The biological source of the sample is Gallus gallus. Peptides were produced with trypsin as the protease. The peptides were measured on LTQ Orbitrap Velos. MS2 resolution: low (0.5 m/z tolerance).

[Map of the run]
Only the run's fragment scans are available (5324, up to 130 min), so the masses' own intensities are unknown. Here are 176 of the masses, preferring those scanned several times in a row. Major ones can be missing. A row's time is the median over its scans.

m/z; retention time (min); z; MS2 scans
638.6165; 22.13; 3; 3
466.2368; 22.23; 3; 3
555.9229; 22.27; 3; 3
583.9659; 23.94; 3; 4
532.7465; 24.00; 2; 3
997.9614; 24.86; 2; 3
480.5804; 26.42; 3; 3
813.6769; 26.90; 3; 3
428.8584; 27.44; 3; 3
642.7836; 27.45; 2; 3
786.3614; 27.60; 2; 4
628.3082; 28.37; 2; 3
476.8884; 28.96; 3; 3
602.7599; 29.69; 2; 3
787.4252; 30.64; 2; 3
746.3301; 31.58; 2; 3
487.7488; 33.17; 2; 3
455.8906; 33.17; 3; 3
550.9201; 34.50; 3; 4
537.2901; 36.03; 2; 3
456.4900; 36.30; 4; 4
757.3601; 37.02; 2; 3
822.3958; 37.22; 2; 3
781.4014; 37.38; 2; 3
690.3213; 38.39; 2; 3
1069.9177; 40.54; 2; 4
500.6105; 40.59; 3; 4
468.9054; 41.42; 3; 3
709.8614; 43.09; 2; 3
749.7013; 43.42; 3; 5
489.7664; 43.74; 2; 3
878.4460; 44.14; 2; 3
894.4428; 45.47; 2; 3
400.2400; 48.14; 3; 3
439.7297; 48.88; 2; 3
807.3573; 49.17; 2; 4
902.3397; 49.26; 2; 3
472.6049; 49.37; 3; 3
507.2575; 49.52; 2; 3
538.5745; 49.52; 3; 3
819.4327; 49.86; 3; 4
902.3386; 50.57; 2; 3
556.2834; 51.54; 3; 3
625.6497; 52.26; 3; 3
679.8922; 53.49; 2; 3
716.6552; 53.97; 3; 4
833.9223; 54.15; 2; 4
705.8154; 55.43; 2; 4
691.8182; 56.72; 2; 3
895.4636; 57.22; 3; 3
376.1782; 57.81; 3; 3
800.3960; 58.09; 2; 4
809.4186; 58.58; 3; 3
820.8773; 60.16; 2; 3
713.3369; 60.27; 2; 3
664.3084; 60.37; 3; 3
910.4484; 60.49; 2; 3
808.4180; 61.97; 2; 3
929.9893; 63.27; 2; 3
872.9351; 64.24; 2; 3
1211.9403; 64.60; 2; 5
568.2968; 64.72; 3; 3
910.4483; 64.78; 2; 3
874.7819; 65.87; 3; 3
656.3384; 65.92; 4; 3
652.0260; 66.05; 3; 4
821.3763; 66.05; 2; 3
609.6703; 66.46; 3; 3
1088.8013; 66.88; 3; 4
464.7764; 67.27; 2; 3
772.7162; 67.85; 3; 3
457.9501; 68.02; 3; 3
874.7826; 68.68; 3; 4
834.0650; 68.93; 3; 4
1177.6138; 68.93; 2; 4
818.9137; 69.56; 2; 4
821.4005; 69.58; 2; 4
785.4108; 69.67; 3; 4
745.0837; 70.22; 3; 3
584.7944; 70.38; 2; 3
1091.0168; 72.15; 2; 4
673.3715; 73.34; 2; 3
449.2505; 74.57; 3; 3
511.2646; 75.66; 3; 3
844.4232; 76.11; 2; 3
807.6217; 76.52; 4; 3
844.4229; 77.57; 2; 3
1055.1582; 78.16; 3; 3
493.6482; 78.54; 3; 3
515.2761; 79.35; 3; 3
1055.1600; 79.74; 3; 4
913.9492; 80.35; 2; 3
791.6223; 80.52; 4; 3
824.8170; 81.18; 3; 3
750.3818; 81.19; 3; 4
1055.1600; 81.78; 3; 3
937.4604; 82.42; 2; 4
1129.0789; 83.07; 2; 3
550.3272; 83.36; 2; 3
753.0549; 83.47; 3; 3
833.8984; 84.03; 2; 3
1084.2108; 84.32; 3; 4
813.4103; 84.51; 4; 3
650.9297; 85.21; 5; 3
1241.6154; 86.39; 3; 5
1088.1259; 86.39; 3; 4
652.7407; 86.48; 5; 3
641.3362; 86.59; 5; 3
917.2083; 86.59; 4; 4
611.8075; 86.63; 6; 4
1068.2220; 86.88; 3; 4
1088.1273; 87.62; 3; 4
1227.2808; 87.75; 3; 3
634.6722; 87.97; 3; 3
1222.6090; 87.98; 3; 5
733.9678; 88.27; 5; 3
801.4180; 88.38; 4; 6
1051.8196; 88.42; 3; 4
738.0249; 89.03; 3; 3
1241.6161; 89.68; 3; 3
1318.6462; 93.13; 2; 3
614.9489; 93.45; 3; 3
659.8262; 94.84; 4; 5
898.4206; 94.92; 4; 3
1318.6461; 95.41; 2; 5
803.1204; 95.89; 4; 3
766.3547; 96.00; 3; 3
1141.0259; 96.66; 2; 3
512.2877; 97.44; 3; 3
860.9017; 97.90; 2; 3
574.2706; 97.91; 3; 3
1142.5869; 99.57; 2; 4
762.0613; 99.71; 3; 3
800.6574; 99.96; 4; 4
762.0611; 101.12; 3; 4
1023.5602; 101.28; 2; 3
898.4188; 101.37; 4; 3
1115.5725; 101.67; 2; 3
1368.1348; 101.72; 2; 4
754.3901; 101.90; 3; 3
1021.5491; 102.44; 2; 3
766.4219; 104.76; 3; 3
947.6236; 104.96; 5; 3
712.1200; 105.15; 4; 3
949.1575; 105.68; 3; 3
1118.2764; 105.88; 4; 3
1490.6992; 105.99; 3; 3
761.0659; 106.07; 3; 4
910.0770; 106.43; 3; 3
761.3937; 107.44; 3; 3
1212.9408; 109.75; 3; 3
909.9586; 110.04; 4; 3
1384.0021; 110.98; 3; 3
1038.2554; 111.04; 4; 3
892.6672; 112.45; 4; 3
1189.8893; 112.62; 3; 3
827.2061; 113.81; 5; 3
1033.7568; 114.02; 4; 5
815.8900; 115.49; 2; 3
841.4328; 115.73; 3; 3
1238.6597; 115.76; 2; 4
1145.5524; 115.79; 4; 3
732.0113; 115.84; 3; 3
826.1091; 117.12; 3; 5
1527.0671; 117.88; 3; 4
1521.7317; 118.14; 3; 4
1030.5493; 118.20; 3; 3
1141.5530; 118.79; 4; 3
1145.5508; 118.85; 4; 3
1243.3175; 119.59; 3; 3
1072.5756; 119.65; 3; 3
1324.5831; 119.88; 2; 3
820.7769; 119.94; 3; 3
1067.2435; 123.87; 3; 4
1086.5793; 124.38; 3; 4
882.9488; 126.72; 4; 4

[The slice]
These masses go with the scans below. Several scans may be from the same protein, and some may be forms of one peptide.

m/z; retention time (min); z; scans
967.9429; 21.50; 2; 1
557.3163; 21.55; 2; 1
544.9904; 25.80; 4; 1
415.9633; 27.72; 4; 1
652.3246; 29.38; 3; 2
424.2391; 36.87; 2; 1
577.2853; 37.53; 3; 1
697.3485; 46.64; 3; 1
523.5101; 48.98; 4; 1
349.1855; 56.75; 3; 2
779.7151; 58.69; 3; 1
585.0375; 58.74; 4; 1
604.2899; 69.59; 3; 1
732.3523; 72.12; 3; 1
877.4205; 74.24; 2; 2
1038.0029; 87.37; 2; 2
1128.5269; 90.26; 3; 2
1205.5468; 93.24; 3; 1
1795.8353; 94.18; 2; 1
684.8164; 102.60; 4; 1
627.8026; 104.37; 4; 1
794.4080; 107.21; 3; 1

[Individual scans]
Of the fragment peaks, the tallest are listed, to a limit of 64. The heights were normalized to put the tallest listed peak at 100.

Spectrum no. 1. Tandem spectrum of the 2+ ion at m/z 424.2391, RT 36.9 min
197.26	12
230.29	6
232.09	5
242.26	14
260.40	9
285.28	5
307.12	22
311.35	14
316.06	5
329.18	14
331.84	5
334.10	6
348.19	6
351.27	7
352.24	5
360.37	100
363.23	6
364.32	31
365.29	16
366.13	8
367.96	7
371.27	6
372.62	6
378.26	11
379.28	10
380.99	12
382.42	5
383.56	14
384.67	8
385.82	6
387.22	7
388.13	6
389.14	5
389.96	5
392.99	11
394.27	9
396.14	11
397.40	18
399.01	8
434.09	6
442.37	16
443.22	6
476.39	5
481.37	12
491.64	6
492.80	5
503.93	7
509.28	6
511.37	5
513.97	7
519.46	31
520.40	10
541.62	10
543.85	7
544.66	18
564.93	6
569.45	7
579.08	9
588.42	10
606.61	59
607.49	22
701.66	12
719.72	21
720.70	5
Proposed sequence: GALSLVC(+57.02)K (99%)
Protein: Ig-like domain-containing protein (A0A8V0XLK0)
Labelled peaks: b3 242.26, y4²⁺ 260.40, y2 307.12, b4-H2O 311.35, b4 329.18, y6²⁺ 360.37, y7²⁺ 396.14, b5 442.37, b5 iso1 443.22, y4 519.46, y4 iso1 520.40, b6 541.62, y5-H2O 588.42, y5 606.61, y5 iso1 607.49, b7 or y6-H2O 701.66, y6 719.72, y6 iso1 720.70

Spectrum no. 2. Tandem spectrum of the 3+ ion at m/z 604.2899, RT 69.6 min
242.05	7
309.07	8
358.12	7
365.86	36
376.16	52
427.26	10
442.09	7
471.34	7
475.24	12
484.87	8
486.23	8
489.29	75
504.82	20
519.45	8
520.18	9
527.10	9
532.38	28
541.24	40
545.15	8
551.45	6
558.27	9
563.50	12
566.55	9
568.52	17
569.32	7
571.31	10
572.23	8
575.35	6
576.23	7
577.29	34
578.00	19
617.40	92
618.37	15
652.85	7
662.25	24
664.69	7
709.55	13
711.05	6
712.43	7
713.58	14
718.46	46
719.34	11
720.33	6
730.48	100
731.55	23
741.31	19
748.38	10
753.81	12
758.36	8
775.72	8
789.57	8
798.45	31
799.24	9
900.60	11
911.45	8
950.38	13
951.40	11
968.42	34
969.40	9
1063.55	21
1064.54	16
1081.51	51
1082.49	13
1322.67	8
Proposed sequence: NTDGSTD(+57.02)YGILQINSR (90%)
Protein: Lysozyme C (LYZ, P00698)
Labelled peaks: y3-H2O 358.12, y6²⁺ 365.86, y3 376.16, y4-H2O 471.34, b5 475.24, b9²⁺ 484.87, y4 489.29, y9²⁺ or b10-H2O²⁺ 532.38, b10²⁺ 541.24, b6-H2O 558.27, b6 576.23, y5 617.40, b12-H2O²⁺ 652.85, b12²⁺ 662.25, b13-H2O²⁺ 709.55, b13²⁺ 718.46, y6 730.48, y6 iso1 731.55, y13²⁺ 741.31, b7 748.38, b14²⁺ 775.72, y14-H2O²⁺ 789.57, y14²⁺ 798.45, y8 900.60, b8 911.45, b9-H2O 950.38, b9 968.42, b9 iso1 969.40, y9 1063.55, y9 iso1 1064.54, b10 1081.51, b10 iso1 1082.49, b12 1322.67

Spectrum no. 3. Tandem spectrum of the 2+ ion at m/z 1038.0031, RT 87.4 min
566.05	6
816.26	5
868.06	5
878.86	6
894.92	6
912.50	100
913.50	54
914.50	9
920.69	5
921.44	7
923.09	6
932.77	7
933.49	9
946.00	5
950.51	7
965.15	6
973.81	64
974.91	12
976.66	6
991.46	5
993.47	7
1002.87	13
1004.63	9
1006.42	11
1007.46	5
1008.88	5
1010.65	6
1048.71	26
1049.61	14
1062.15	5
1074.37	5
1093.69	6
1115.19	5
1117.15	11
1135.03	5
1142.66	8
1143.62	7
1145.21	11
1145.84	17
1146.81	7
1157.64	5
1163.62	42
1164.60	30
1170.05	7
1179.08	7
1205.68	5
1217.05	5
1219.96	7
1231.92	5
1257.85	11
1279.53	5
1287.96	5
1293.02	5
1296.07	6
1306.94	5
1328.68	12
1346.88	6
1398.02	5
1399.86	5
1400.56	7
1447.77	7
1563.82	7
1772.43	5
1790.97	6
Proposed sequence: ERQVYAWDDGYQIIYR (90%)
Protein: Olfactomedin-like protein 3 (OLFML3, Q25C36)
Labelled peaks: y7 912.50, y7 iso1 913.50, b7 933.49, y15²⁺ 973.81, y8-NH3 1010.65, b8 1048.71, b8 iso1 1049.61, y9 1142.66, y9 iso1 1143.62, b9 1163.62, b9 iso1 1164.60, y10 1328.68, y11 1399.86

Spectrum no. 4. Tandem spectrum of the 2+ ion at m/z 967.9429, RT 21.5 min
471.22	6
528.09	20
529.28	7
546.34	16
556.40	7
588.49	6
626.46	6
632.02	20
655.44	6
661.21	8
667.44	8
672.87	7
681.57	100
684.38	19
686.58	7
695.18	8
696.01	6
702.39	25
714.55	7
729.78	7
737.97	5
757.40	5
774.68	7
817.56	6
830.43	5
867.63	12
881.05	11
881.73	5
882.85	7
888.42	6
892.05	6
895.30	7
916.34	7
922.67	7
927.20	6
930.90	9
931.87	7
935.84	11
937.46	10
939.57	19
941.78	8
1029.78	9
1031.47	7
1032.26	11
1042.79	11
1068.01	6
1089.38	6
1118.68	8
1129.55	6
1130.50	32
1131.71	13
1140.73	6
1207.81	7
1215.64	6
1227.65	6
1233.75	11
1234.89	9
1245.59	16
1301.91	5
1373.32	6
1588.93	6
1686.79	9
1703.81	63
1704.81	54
Proposed sequence: SSGGGLDVSQTEDRQADGR (99%)
Protein: Ig-like domain-containing protein (A0A8V0XEJ5)
Labelled peaks: y5 546.34, b7-H2O 556.40, y10²⁺ 588.49, y11²⁺ 632.02, b8-H2O 655.44, y12²⁺ 681.57, y6-H2O 684.38, y6 702.39, y7 817.56, y17²⁺ or b18²⁺ 881.05, b10 888.42, b12 1118.68, b13-H2O 1215.64, b13 1233.75, b13 iso1 1234.89, y11-NH3 1245.59, b17-NH3 or y16-NH3 1686.79, y16 1703.81, y16 iso1 1704.81

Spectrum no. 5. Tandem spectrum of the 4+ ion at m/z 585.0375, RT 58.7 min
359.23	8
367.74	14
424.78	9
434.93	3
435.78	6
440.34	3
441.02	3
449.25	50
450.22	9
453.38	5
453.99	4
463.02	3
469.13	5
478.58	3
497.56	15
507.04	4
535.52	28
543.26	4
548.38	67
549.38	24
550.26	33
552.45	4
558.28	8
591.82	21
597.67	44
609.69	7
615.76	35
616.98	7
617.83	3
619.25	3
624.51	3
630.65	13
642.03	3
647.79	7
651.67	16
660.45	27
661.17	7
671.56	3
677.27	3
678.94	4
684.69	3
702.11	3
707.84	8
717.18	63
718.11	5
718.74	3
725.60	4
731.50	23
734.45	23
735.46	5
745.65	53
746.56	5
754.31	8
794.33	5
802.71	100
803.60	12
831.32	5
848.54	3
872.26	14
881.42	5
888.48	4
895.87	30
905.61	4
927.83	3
Proposed sequence: RHGLDNYRGYSLGNWVC(+57.02)AAK (99%)
Protein: Lysozyme C (LYZ, P00698)
Labelled peaks: y6²⁺ 367.74, y7²⁺ 424.78, y4 449.25, y4 iso1 450.22, b13³⁺ 497.56, b9²⁺ or b14³⁺ 535.52, y5 548.38, y5 iso1 549.38, b15³⁺ 597.67, b16³⁺ 630.65, b11²⁺ 660.45, b12²⁺ 717.18, y6 734.45, y6 iso1 735.46, b13²⁺ 745.65, b14²⁺ 802.71, y7 848.54, b15²⁺ 895.87, y8 905.61

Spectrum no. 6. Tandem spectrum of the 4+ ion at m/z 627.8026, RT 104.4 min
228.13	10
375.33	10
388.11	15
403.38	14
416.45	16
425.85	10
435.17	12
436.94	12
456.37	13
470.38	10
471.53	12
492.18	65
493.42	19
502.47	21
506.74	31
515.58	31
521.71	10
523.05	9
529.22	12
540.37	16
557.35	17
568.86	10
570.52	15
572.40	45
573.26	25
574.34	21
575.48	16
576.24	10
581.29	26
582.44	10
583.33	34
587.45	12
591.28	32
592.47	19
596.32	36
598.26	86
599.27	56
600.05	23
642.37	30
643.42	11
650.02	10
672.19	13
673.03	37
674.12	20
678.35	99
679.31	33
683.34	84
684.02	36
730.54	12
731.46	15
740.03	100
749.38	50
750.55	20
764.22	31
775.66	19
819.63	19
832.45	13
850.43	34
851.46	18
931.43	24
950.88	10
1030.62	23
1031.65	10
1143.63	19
Proposed sequence: NLC(+57.02)NIPC(+57.02)SALLSSDITASVNC(+57.02)AK (99%)
Protein: Lysozyme C (LYZ, P00698)
Labelled peaks: b2 228.13, y7²⁺ 375.33, b3 388.11, y8²⁺ 425.85, y4 492.18, y11²⁺ 583.33, y5 591.28, b5-NH3 598.26, y6 678.35, y6 iso1 679.31, y13²⁺ 683.34, y14²⁺ 740.03, y7 749.38, y7 iso1 750.55, y15²⁺ 775.66, y8-H2O 832.45, y8 850.43, y8 iso1 851.46, a8 931.43, b10 1143.63

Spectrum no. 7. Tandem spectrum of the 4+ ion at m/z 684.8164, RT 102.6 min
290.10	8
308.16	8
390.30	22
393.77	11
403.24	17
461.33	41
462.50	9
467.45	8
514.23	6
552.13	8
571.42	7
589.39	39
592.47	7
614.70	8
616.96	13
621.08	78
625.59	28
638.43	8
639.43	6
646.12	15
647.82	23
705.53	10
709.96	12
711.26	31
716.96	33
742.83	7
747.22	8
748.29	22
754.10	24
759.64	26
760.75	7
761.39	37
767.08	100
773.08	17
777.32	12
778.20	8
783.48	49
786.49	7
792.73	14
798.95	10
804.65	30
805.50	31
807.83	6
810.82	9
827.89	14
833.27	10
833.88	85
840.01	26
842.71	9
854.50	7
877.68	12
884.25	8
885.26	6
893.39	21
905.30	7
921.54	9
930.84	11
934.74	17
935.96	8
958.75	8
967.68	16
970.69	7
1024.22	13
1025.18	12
Proposed sequence: GYSLGNWVC(+57.02)AAKFESN(+0.98)FNTQATNR (60%); else GYSLGNWVC(+57.02)AAKFESNFN(+0.98)TQATNR (15%)
These differ only in where the modification sits.
Protein: Lysozyme C (LYZ, P00698), if the peptide is right
Labelled peaks, assuming the first: b3-H2O 290.10, b3 308.16, y3 390.30, y4 461.33, y4 iso1 462.50, y5-H2O 571.42, y5 589.39, b6 592.47, y16³⁺ 621.08, y19³⁺ 754.10, b7-NH3 761.39, y20³⁺ 773.08, b14-H2O²⁺ 783.48, y7-H2O 786.49, b14²⁺ 792.73, y7 804.65, b8 877.68, b16²⁺ 893.39, y16²⁺ 930.84, b18²⁺ 1024.22

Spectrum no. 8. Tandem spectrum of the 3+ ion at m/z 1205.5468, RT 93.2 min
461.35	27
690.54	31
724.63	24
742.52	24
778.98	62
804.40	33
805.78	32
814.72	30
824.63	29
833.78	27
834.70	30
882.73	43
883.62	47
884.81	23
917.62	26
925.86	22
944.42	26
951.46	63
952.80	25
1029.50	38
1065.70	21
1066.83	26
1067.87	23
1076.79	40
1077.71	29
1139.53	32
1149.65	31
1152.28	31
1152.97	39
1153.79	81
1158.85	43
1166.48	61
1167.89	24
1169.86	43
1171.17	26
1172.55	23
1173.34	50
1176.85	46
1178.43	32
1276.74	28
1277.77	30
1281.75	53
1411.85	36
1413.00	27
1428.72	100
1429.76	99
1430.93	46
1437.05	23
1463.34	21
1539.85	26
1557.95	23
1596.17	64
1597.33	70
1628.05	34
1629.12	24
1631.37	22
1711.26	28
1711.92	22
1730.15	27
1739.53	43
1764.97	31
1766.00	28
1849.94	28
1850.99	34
Proposed sequence: no peptide assigned

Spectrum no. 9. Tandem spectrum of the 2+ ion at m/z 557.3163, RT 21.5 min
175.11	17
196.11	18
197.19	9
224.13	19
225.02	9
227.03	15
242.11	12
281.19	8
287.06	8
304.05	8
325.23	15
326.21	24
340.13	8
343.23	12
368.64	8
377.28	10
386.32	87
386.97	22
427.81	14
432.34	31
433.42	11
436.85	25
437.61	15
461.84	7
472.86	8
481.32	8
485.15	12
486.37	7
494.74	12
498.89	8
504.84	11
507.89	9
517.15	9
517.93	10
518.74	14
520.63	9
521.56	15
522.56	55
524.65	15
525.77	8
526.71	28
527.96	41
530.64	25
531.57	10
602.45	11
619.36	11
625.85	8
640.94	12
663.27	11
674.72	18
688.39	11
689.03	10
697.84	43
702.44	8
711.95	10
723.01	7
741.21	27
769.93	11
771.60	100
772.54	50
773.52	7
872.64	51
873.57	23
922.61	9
Proposed sequence: QLTPEIKER (98%)
Protein: Alpha-2-macroglobulin like 1 (A2ML1, A0A8V0ZQ48)
Labelled peaks: y1 175.11, b3-H2O 325.23, b3-NH3 326.21, b3 343.23, y6²⁺ 386.32, y3 432.34, y3 iso1 433.42, y7²⁺ 436.85, y6 771.60, y6 iso1 772.54, y7 872.64, y7 iso1 873.57, b8-NH3 922.61

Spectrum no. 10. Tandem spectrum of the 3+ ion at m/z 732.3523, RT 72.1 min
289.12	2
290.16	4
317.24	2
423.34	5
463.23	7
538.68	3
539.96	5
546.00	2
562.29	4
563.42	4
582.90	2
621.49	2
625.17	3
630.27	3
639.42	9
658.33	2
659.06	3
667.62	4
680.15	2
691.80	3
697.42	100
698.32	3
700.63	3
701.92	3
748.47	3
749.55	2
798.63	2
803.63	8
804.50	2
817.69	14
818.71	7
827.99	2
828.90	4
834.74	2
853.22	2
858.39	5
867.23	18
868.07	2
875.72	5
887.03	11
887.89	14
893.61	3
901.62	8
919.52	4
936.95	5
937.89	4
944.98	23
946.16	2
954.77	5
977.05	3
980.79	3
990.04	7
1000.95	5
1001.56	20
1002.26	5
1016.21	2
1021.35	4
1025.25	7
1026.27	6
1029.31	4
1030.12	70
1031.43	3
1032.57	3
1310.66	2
Proposed sequence: HGLDNYRGYSLGNWVC(+71.04)AAK (75%)
Protein: Lysozyme C (LYZ, P00698), if the peptide is right
Labelled peaks: y3 289.12, b3-H2O 290.16, b4 423.34, y4 463.23, y5 562.29, b14²⁺ 817.69, b15²⁺ 867.23, y15²⁺ 887.03, y8 919.52, y17²⁺ 1000.95, y9 1032.57

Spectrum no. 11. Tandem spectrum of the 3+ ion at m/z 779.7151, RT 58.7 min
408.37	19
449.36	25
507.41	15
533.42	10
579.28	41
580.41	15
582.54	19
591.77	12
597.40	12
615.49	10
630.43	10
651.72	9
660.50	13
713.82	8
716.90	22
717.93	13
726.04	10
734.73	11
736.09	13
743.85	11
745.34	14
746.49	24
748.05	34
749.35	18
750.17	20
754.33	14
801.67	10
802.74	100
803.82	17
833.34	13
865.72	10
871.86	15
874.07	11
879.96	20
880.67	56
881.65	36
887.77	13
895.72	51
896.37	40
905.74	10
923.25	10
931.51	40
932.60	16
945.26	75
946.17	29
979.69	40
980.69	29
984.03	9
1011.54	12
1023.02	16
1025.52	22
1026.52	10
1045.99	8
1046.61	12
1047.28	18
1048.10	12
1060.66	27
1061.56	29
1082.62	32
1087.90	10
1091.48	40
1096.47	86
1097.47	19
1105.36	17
Same neutral mass as scan 5, in a different charge state and at about the same time. Shared peaks include scan 5's b11²⁺, b12²⁺, b13²⁺, b14²⁺, b15²⁺ and y4.
Proposed sequence: RHGLDNYRGYSLGNWVC(+57.02)AAK (99%)
Protein: Lysozyme C (LYZ, P00698)
Labelled peaks: y4 449.36, b5 579.28, b5 iso1 580.41, b11²⁺ 660.50, b12²⁺ 716.90, b13²⁺ 745.34, b14²⁺ 802.74, y15²⁺ 879.96, b15²⁺ 895.72, b16²⁺ 945.26, b18²⁺ 1060.66, y19²⁺ 1091.48, b19²⁺ 1096.47

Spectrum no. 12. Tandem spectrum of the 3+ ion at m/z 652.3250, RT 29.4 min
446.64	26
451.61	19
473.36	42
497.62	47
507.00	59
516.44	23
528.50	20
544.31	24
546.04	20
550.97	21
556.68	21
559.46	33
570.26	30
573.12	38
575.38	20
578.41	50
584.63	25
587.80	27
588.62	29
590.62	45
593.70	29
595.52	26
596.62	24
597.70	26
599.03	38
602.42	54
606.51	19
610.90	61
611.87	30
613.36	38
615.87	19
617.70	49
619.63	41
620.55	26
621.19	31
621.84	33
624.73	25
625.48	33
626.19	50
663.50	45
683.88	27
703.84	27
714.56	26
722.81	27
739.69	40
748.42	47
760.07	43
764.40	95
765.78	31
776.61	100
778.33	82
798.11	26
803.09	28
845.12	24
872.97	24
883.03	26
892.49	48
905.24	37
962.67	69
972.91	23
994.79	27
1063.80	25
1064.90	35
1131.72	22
Proposed sequence: RFGSSAGLWTKDAAGSSEK (99%)
Protein: Olfactomedin-like protein 3 (OLFML3, Q25C36)
Labelled peaks: y10²⁺ 497.62, y6 578.41, y11²⁺ 590.62, b6 606.51, b7 663.50, y8 764.40, b8 776.61, y16²⁺ 798.11, y9 892.49, b18²⁺ 905.24, b9 962.67, b10 1063.80

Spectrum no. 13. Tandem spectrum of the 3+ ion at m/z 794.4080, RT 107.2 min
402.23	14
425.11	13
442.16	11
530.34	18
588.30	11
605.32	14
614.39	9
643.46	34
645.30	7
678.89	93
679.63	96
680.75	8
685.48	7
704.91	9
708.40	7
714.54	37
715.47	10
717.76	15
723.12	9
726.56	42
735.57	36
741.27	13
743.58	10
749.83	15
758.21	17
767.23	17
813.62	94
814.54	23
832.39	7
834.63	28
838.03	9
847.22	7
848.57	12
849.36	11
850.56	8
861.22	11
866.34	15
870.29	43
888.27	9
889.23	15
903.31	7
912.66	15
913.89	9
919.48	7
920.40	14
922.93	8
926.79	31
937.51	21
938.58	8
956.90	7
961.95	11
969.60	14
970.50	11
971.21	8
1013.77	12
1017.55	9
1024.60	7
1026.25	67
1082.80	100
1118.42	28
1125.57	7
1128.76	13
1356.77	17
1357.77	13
Proposed sequence: QQNAYGGFASTQDTVVALQALAK (99%)
Protein: Alpha-2-macroglobulin like 1 (A2ML1, A0A8V0ZQ48)
Labelled peaks: y4 402.23, b4 442.16, y5 530.34, b5-NH3 588.30, b5 605.32, y6 643.46, b6-NH3 645.30, y13²⁺ 679.63, y7 714.54, y7 iso1 715.47, y14²⁺ 723.12, b14-H2O²⁺ 726.56, b14²⁺ 735.57, y8 813.62, y8 iso1 814.54, b16²⁺ 834.63, b8 866.34, b17²⁺ 870.29, y18²⁺ 889.23, y9 912.66, b9-H2O 919.48, b9-NH3 920.40, b18²⁺ 926.79, b9 937.51, b9 iso1 938.58, y10 1013.77, b10 1024.60, b20²⁺ 1026.25, b21²⁺ 1082.80, b22²⁺ or y22-H2O²⁺ 1118.42, b11 1125.57, y11 1128.76

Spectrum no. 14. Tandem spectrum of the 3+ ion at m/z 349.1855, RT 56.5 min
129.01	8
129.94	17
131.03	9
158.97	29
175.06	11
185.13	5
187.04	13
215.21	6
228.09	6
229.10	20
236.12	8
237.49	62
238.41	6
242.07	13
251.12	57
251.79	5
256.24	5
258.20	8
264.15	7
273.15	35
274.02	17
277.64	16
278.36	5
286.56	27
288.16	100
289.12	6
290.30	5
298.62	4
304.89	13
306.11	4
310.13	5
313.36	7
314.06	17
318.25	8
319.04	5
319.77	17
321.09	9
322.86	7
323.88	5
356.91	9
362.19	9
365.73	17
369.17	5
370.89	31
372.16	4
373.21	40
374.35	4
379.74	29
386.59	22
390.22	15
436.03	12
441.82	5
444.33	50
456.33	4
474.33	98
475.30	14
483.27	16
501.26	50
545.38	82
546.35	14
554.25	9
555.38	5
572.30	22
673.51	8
Proposed sequence: GTDVQAWIR (99%)
Protein: Lysozyme C (LYZ, P00698)
Labelled peaks: y1 175.06, b4²⁺ 187.04, b5²⁺ 251.12, y4²⁺ 273.15, b6-H2O²⁺ 277.64, y2 288.16, b7-H2O²⁺ 370.89, b4 373.21, b4 iso1 374.35, b7²⁺ 379.74, y7²⁺ 444.33, y3-H2O 456.33, y3 474.33, y3 iso1 475.30, b5-H2O 483.27, b5 501.26, y4 545.38, y4 iso1 546.35, b6-H2O 554.25, b6 572.30, y5 673.51

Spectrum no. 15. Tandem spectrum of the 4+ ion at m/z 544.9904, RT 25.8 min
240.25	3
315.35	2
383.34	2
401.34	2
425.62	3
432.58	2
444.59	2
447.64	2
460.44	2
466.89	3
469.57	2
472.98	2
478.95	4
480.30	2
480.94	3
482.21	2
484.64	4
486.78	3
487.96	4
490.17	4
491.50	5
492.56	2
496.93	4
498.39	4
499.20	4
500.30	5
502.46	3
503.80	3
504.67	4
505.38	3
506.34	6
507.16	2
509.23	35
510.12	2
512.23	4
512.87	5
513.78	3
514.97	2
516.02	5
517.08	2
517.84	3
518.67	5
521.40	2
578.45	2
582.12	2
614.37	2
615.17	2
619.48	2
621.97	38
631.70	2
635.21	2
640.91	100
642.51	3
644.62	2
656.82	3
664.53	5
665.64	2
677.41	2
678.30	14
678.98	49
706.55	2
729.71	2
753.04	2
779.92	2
Proposed sequence: unassigned

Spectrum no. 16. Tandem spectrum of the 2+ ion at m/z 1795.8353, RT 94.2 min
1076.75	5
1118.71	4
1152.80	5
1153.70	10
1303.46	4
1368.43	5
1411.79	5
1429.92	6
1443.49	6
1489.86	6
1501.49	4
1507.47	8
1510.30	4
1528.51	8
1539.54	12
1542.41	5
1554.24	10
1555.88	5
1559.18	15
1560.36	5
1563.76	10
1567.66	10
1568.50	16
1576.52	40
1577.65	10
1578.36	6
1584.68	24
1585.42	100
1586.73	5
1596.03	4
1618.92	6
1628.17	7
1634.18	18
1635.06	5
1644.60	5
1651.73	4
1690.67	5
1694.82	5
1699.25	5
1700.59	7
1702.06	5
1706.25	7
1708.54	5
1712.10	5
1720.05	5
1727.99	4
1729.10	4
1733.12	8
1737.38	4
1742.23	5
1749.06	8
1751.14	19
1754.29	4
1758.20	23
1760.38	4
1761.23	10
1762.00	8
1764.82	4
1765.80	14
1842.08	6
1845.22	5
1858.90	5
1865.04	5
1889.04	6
Proposed sequence: HGLDNYRGYSLGNWVC(+57.02)AAKFESNFNTQATNR (90%)
Protein: Lysozyme C (LYZ, P00698)
Labelled peaks: b9 1076.75, y10 1152.80, b13-H2O 1429.92, y14 1628.17, b14 1634.18, b14 iso1 1635.06, b15 1733.12, y16-NH3 1842.08

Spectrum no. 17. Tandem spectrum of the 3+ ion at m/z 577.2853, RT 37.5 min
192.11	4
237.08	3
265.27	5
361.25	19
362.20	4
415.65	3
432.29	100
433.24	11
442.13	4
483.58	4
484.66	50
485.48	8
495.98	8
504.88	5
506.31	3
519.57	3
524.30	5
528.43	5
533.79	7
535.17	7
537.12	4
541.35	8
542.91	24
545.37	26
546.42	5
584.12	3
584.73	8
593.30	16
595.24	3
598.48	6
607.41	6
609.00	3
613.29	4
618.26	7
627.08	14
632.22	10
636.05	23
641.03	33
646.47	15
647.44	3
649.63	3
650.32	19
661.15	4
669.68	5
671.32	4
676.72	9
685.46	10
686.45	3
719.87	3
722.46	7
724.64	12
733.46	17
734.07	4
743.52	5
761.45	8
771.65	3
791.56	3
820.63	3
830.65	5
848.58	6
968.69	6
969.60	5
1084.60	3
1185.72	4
Proposed sequence: YTKLTDC(+57.02)SDTIASVR (99%)
Protein: Olfactomedin-like protein 3 (OLFML3, Q25C36)
Labelled peaks: a2 237.08, b2 265.27, y3 361.25, y3 iso1 362.20, y4 432.29, y4 iso1 433.24, y9²⁺ 504.88, b4 506.31, b9²⁺ 542.91, y5 545.37, y5 iso1 546.42, b10-NH3²⁺ or b10-H2O²⁺ 584.73, b10²⁺ 593.30, b5 607.41, b11-H2O²⁺ 641.03, y6 646.47, y6 iso1 647.44, b12²⁺ 685.46, b6 722.46, y13-H2O²⁺ 724.64, y13²⁺ 733.46, y7 761.45, y8 848.58, b9 1084.60

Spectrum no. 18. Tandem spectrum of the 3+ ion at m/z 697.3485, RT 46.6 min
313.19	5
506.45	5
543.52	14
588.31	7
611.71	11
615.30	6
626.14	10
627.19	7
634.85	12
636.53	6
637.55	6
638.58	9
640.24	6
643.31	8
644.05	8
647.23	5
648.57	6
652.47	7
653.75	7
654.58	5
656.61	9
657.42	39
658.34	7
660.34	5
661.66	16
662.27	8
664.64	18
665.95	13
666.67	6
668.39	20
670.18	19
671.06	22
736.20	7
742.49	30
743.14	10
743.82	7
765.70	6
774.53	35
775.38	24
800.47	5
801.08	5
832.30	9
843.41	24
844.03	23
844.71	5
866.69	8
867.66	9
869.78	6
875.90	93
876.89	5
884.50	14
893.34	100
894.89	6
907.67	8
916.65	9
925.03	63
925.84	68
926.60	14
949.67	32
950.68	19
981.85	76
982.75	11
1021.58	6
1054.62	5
Proposed sequence: KIVSDGNGM(+15.99)NAWVAWRNR (85%)
Protein: Lysozyme C (LYZ, P00698)
Labelled peaks: a3 313.19, b11-H2O²⁺ or b5 543.52, y10²⁺ 660.34, y13²⁺ 774.53, y14²⁺ 832.30, y15²⁺ 875.90, y16²⁺ 925.03, b17-H2O²⁺ 949.67, y17²⁺ 981.85

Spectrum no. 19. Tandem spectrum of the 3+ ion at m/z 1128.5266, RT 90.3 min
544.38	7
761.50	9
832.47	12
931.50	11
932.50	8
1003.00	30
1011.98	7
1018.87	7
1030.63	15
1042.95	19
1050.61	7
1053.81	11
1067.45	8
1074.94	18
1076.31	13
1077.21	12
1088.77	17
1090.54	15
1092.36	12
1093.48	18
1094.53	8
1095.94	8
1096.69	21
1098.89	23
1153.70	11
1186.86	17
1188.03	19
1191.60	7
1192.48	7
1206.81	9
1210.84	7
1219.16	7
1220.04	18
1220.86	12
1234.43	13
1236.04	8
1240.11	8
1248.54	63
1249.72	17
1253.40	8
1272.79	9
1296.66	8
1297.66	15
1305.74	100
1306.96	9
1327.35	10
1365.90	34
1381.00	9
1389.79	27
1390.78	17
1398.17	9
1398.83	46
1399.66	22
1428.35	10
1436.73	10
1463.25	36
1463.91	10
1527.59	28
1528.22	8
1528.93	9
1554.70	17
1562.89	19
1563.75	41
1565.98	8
Proposed sequence: VC(+57.02)AEEWNGGETFGC(+57.02)SVREEGVVVAEESIRK (90%)
Protein: Ig-like domain-containing protein (A0A8V0XEJ5)
Labelled peaks: y6 761.50, y7 832.47, y8 931.50, y8 iso1 932.50, y18²⁺ 1003.00, y27³⁺ 1018.87, y9 1030.63, y19²⁺ 1076.31, b19-H2O²⁺ 1090.54, y11 1186.86, y22-H2O²⁺ 1210.84, y22²⁺ 1220.04, y23²⁺ 1248.54, y12-H2O 1297.66, y25²⁺ 1398.17, y27²⁺ 1527.59, y28²⁺ 1562.89

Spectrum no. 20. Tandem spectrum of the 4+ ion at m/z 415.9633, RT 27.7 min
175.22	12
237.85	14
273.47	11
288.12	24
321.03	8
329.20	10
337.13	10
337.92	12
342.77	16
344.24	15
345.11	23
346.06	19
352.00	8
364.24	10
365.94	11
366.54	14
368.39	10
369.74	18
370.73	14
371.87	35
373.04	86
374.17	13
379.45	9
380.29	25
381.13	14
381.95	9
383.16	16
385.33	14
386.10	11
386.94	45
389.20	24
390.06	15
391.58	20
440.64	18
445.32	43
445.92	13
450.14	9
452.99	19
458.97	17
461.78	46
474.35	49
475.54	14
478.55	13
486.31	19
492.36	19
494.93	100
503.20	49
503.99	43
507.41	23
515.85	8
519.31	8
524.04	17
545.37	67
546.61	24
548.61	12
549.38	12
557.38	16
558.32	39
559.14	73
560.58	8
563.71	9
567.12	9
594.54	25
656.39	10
Proposed sequence: NRC(+57.02)KGTD(+57.02)VQAWIR (35%); else NRC(+57.02)K(+57.02)GTDVQAWIR (20%); else (+57.02)-NRC(+57.02)KGTDVQAWIR (15%)
These differ only in where the modification sits.
Protein: Lysozyme C (LYZ, P00698), if the peptide is right
Labelled peaks, assuming the first: y1 175.22, y2 288.12, b9³⁺ 373.04, y6²⁺ 386.94, b7²⁺ 445.32, y3 474.35, y3 iso1 475.54, b8²⁺ 494.93, y4 545.37, b4 or b9²⁺ 559.14, b10²⁺ 594.54

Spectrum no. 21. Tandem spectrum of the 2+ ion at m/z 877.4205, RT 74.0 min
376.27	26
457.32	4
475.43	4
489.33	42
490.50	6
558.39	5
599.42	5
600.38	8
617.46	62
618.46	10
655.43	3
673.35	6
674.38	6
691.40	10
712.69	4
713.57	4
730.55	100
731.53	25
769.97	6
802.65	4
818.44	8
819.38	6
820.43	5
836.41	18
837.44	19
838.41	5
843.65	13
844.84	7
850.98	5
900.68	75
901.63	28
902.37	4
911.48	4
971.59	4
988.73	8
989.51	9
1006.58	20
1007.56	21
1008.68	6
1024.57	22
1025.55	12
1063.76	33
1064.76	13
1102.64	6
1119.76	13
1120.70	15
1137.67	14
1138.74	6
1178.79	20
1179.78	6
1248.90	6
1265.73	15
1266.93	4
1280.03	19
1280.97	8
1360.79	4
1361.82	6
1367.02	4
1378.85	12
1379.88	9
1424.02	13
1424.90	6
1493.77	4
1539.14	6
Compared with scan 2, this peptide measures about 57.02 Da lighter. Shared peaks include that scan's b5, y3, y4, y5, y6, y8 and y9. Moved by the same mass, divided by the ion's charge: scan 2's b7 to 691.40, b9 to 911.48, b10 to 1024.57, b12 to 1265.73, y14²⁺ to 769.97.
Proposed sequence: NTDGSTDYGILQINSR (99%)
Protein: Lysozyme C (LYZ, P00698)
Labelled peaks: y3 376.27, b5-H2O 457.32, b5 475.43, y4 489.33, y4 iso1 490.50, b6-H2O 558.39, y5-H2O 599.42, y5-NH3 600.38, y5 617.46, y5 iso1 618.46, b7-H2O 673.35, b7 691.40, y6-NH3 713.57, y6 730.55, y6 iso1 731.53, y14²⁺ 769.97, b8-H2O 836.41, b8-NH3 837.44, b8-NH3 iso1 838.41, y7 843.65, y7 iso1 844.84, y8 900.68, y8 iso1 901.63, b9 911.48, b10-H2O 1006.58, b10-NH3 1007.56, b10-NH3 iso1 1008.68, b10 1024.57, b10 iso1 1025.55, y9 1063.76, y9 iso1 1064.76, b11-H2O 1119.76, b11-NH3 1120.70, b11 1137.67, b11 iso1 1138.74, y10 1178.79, y10 iso1 1179.78, b12 1265.73, b13-H2O 1360.79, b13-NH3 1361.82, b13 1378.85, b13 iso1 1379.88, y13 1424.02, y13 iso1 1424.90

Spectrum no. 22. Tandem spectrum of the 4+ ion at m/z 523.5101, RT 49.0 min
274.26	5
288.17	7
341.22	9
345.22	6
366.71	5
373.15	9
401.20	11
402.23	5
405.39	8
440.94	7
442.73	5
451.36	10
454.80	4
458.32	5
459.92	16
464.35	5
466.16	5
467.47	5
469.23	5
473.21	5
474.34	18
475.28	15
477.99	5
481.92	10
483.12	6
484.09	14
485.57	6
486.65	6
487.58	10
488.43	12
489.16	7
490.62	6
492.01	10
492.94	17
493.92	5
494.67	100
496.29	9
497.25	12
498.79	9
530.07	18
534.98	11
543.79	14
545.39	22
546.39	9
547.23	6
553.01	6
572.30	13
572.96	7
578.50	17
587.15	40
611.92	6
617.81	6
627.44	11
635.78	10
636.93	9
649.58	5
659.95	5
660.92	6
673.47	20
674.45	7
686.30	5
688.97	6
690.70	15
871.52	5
Proposed sequence: KIVSDGNGM(+15.99)NAWVAWRN(+0.98)R (20%); else KIVSDGN(+0.98)GM(+15.99)NAWVAWRNR (15%); else KIVSDGNGM(+15.99)N(+0.98)AWVAWRNR (10%)
These differ only in where the modification sits.
Protein: Lysozyme C (LYZ, P00698), if the peptide is right
Labelled peaks, assuming the first: b3 341.22, b9²⁺ 459.92, y7²⁺ 494.67, a6 572.30, y9²⁺ 587.15, y10²⁺ 660.92

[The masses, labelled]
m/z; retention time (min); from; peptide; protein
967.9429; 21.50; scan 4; SSGGGLDVSQTEDRQADGR; Ig-like domain-containing protein (A0A8V0XEJ5)
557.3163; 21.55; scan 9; QLTPEIKER; A2ML1
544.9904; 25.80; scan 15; no label; -
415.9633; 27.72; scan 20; NRC(+57.02)KGTD(+57.02)VQAWIR (only a guess); LYZ, if the peptide is right
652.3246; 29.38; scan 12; RFGSSAGLWTKDAAGSSEK; OLFML3
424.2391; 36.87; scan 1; GALSLVC(+57.02)K; Ig-like domain-containing protein (A0A8V0XLK0)
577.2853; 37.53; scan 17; YTKLTDC(+57.02)SDTIASVR; OLFML3
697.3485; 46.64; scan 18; KIVSDGNGM(+15.99)NAWVAWRNR; LYZ
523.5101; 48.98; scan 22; KIVSDGNGM(+15.99)NAWVAWRN(+0.98)R (only a guess); LYZ, if the peptide is right
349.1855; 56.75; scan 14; GTDVQAWIR; LYZ
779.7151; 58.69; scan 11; RHGLDNYRGYSLGNWVC(+57.02)AAK; LYZ
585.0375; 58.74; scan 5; RHGLDNYRGYSLGNWVC(+57.02)AAK; LYZ
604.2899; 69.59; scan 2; NTDGSTD(+57.02)YGILQINSR; LYZ
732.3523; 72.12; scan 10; HGLDNYRGYSLGNWVC(+71.04)AAK (uncertain); LYZ, if the peptide is right
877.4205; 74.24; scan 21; NTDGSTDYGILQINSR; LYZ
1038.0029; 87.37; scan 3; ERQVYAWDDGYQIIYR; OLFML3
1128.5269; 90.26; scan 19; VC(+57.02)AEEWNGGETFGC(+57.02)SVREEGVVVAEESIRK; Ig-like domain-containing protein (A0A8V0XEJ5)
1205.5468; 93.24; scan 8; no label; -
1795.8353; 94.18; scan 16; HGLDNYRGYSLGNWVC(+57.02)AAKFESNFNTQATNR; LYZ
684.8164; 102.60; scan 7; GYSLGNWVC(+57.02)AAKFESN(+0.98)FNTQATNR (uncertain); LYZ, if the peptide is right
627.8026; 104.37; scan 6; NLC(+57.02)NIPC(+57.02)SALLSSDITASVNC(+57.02)AK; LYZ
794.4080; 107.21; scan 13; QQNAYGGFASTQDTVVALQALAK; A2ML1

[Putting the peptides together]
- Scans 2, 5, 6, 11, 14, 16, 18 and 21: 6 peptides of Lysozyme C (LYZ, P00698). These scans cover residues 32-79, 92-132 and 135-143 of its 147 residues. Scans 7, 10, 20 and 22 may belong here too.
- Scans 3, 12 and 17: 3 peptides of Olfactomedin-like protein 3 (OLFML3, Q25C36). These scans cover residues 127-141, 148-166 and 368-383 of its 392 residues.
- Scans 4 and 19: 2 peptides of Ig-like domain-containing protein (A0A8V0XEJ5). These scans cover residues 160-178 and 187-216 of its 275 residues.
- Scans 9 and 13: 2 peptides of Alpha-2-macroglobulin like 1 (A2ML1, A0A8V0ZQ48). These scans cover residues 568-576 and 803-825 of its 1028 residues.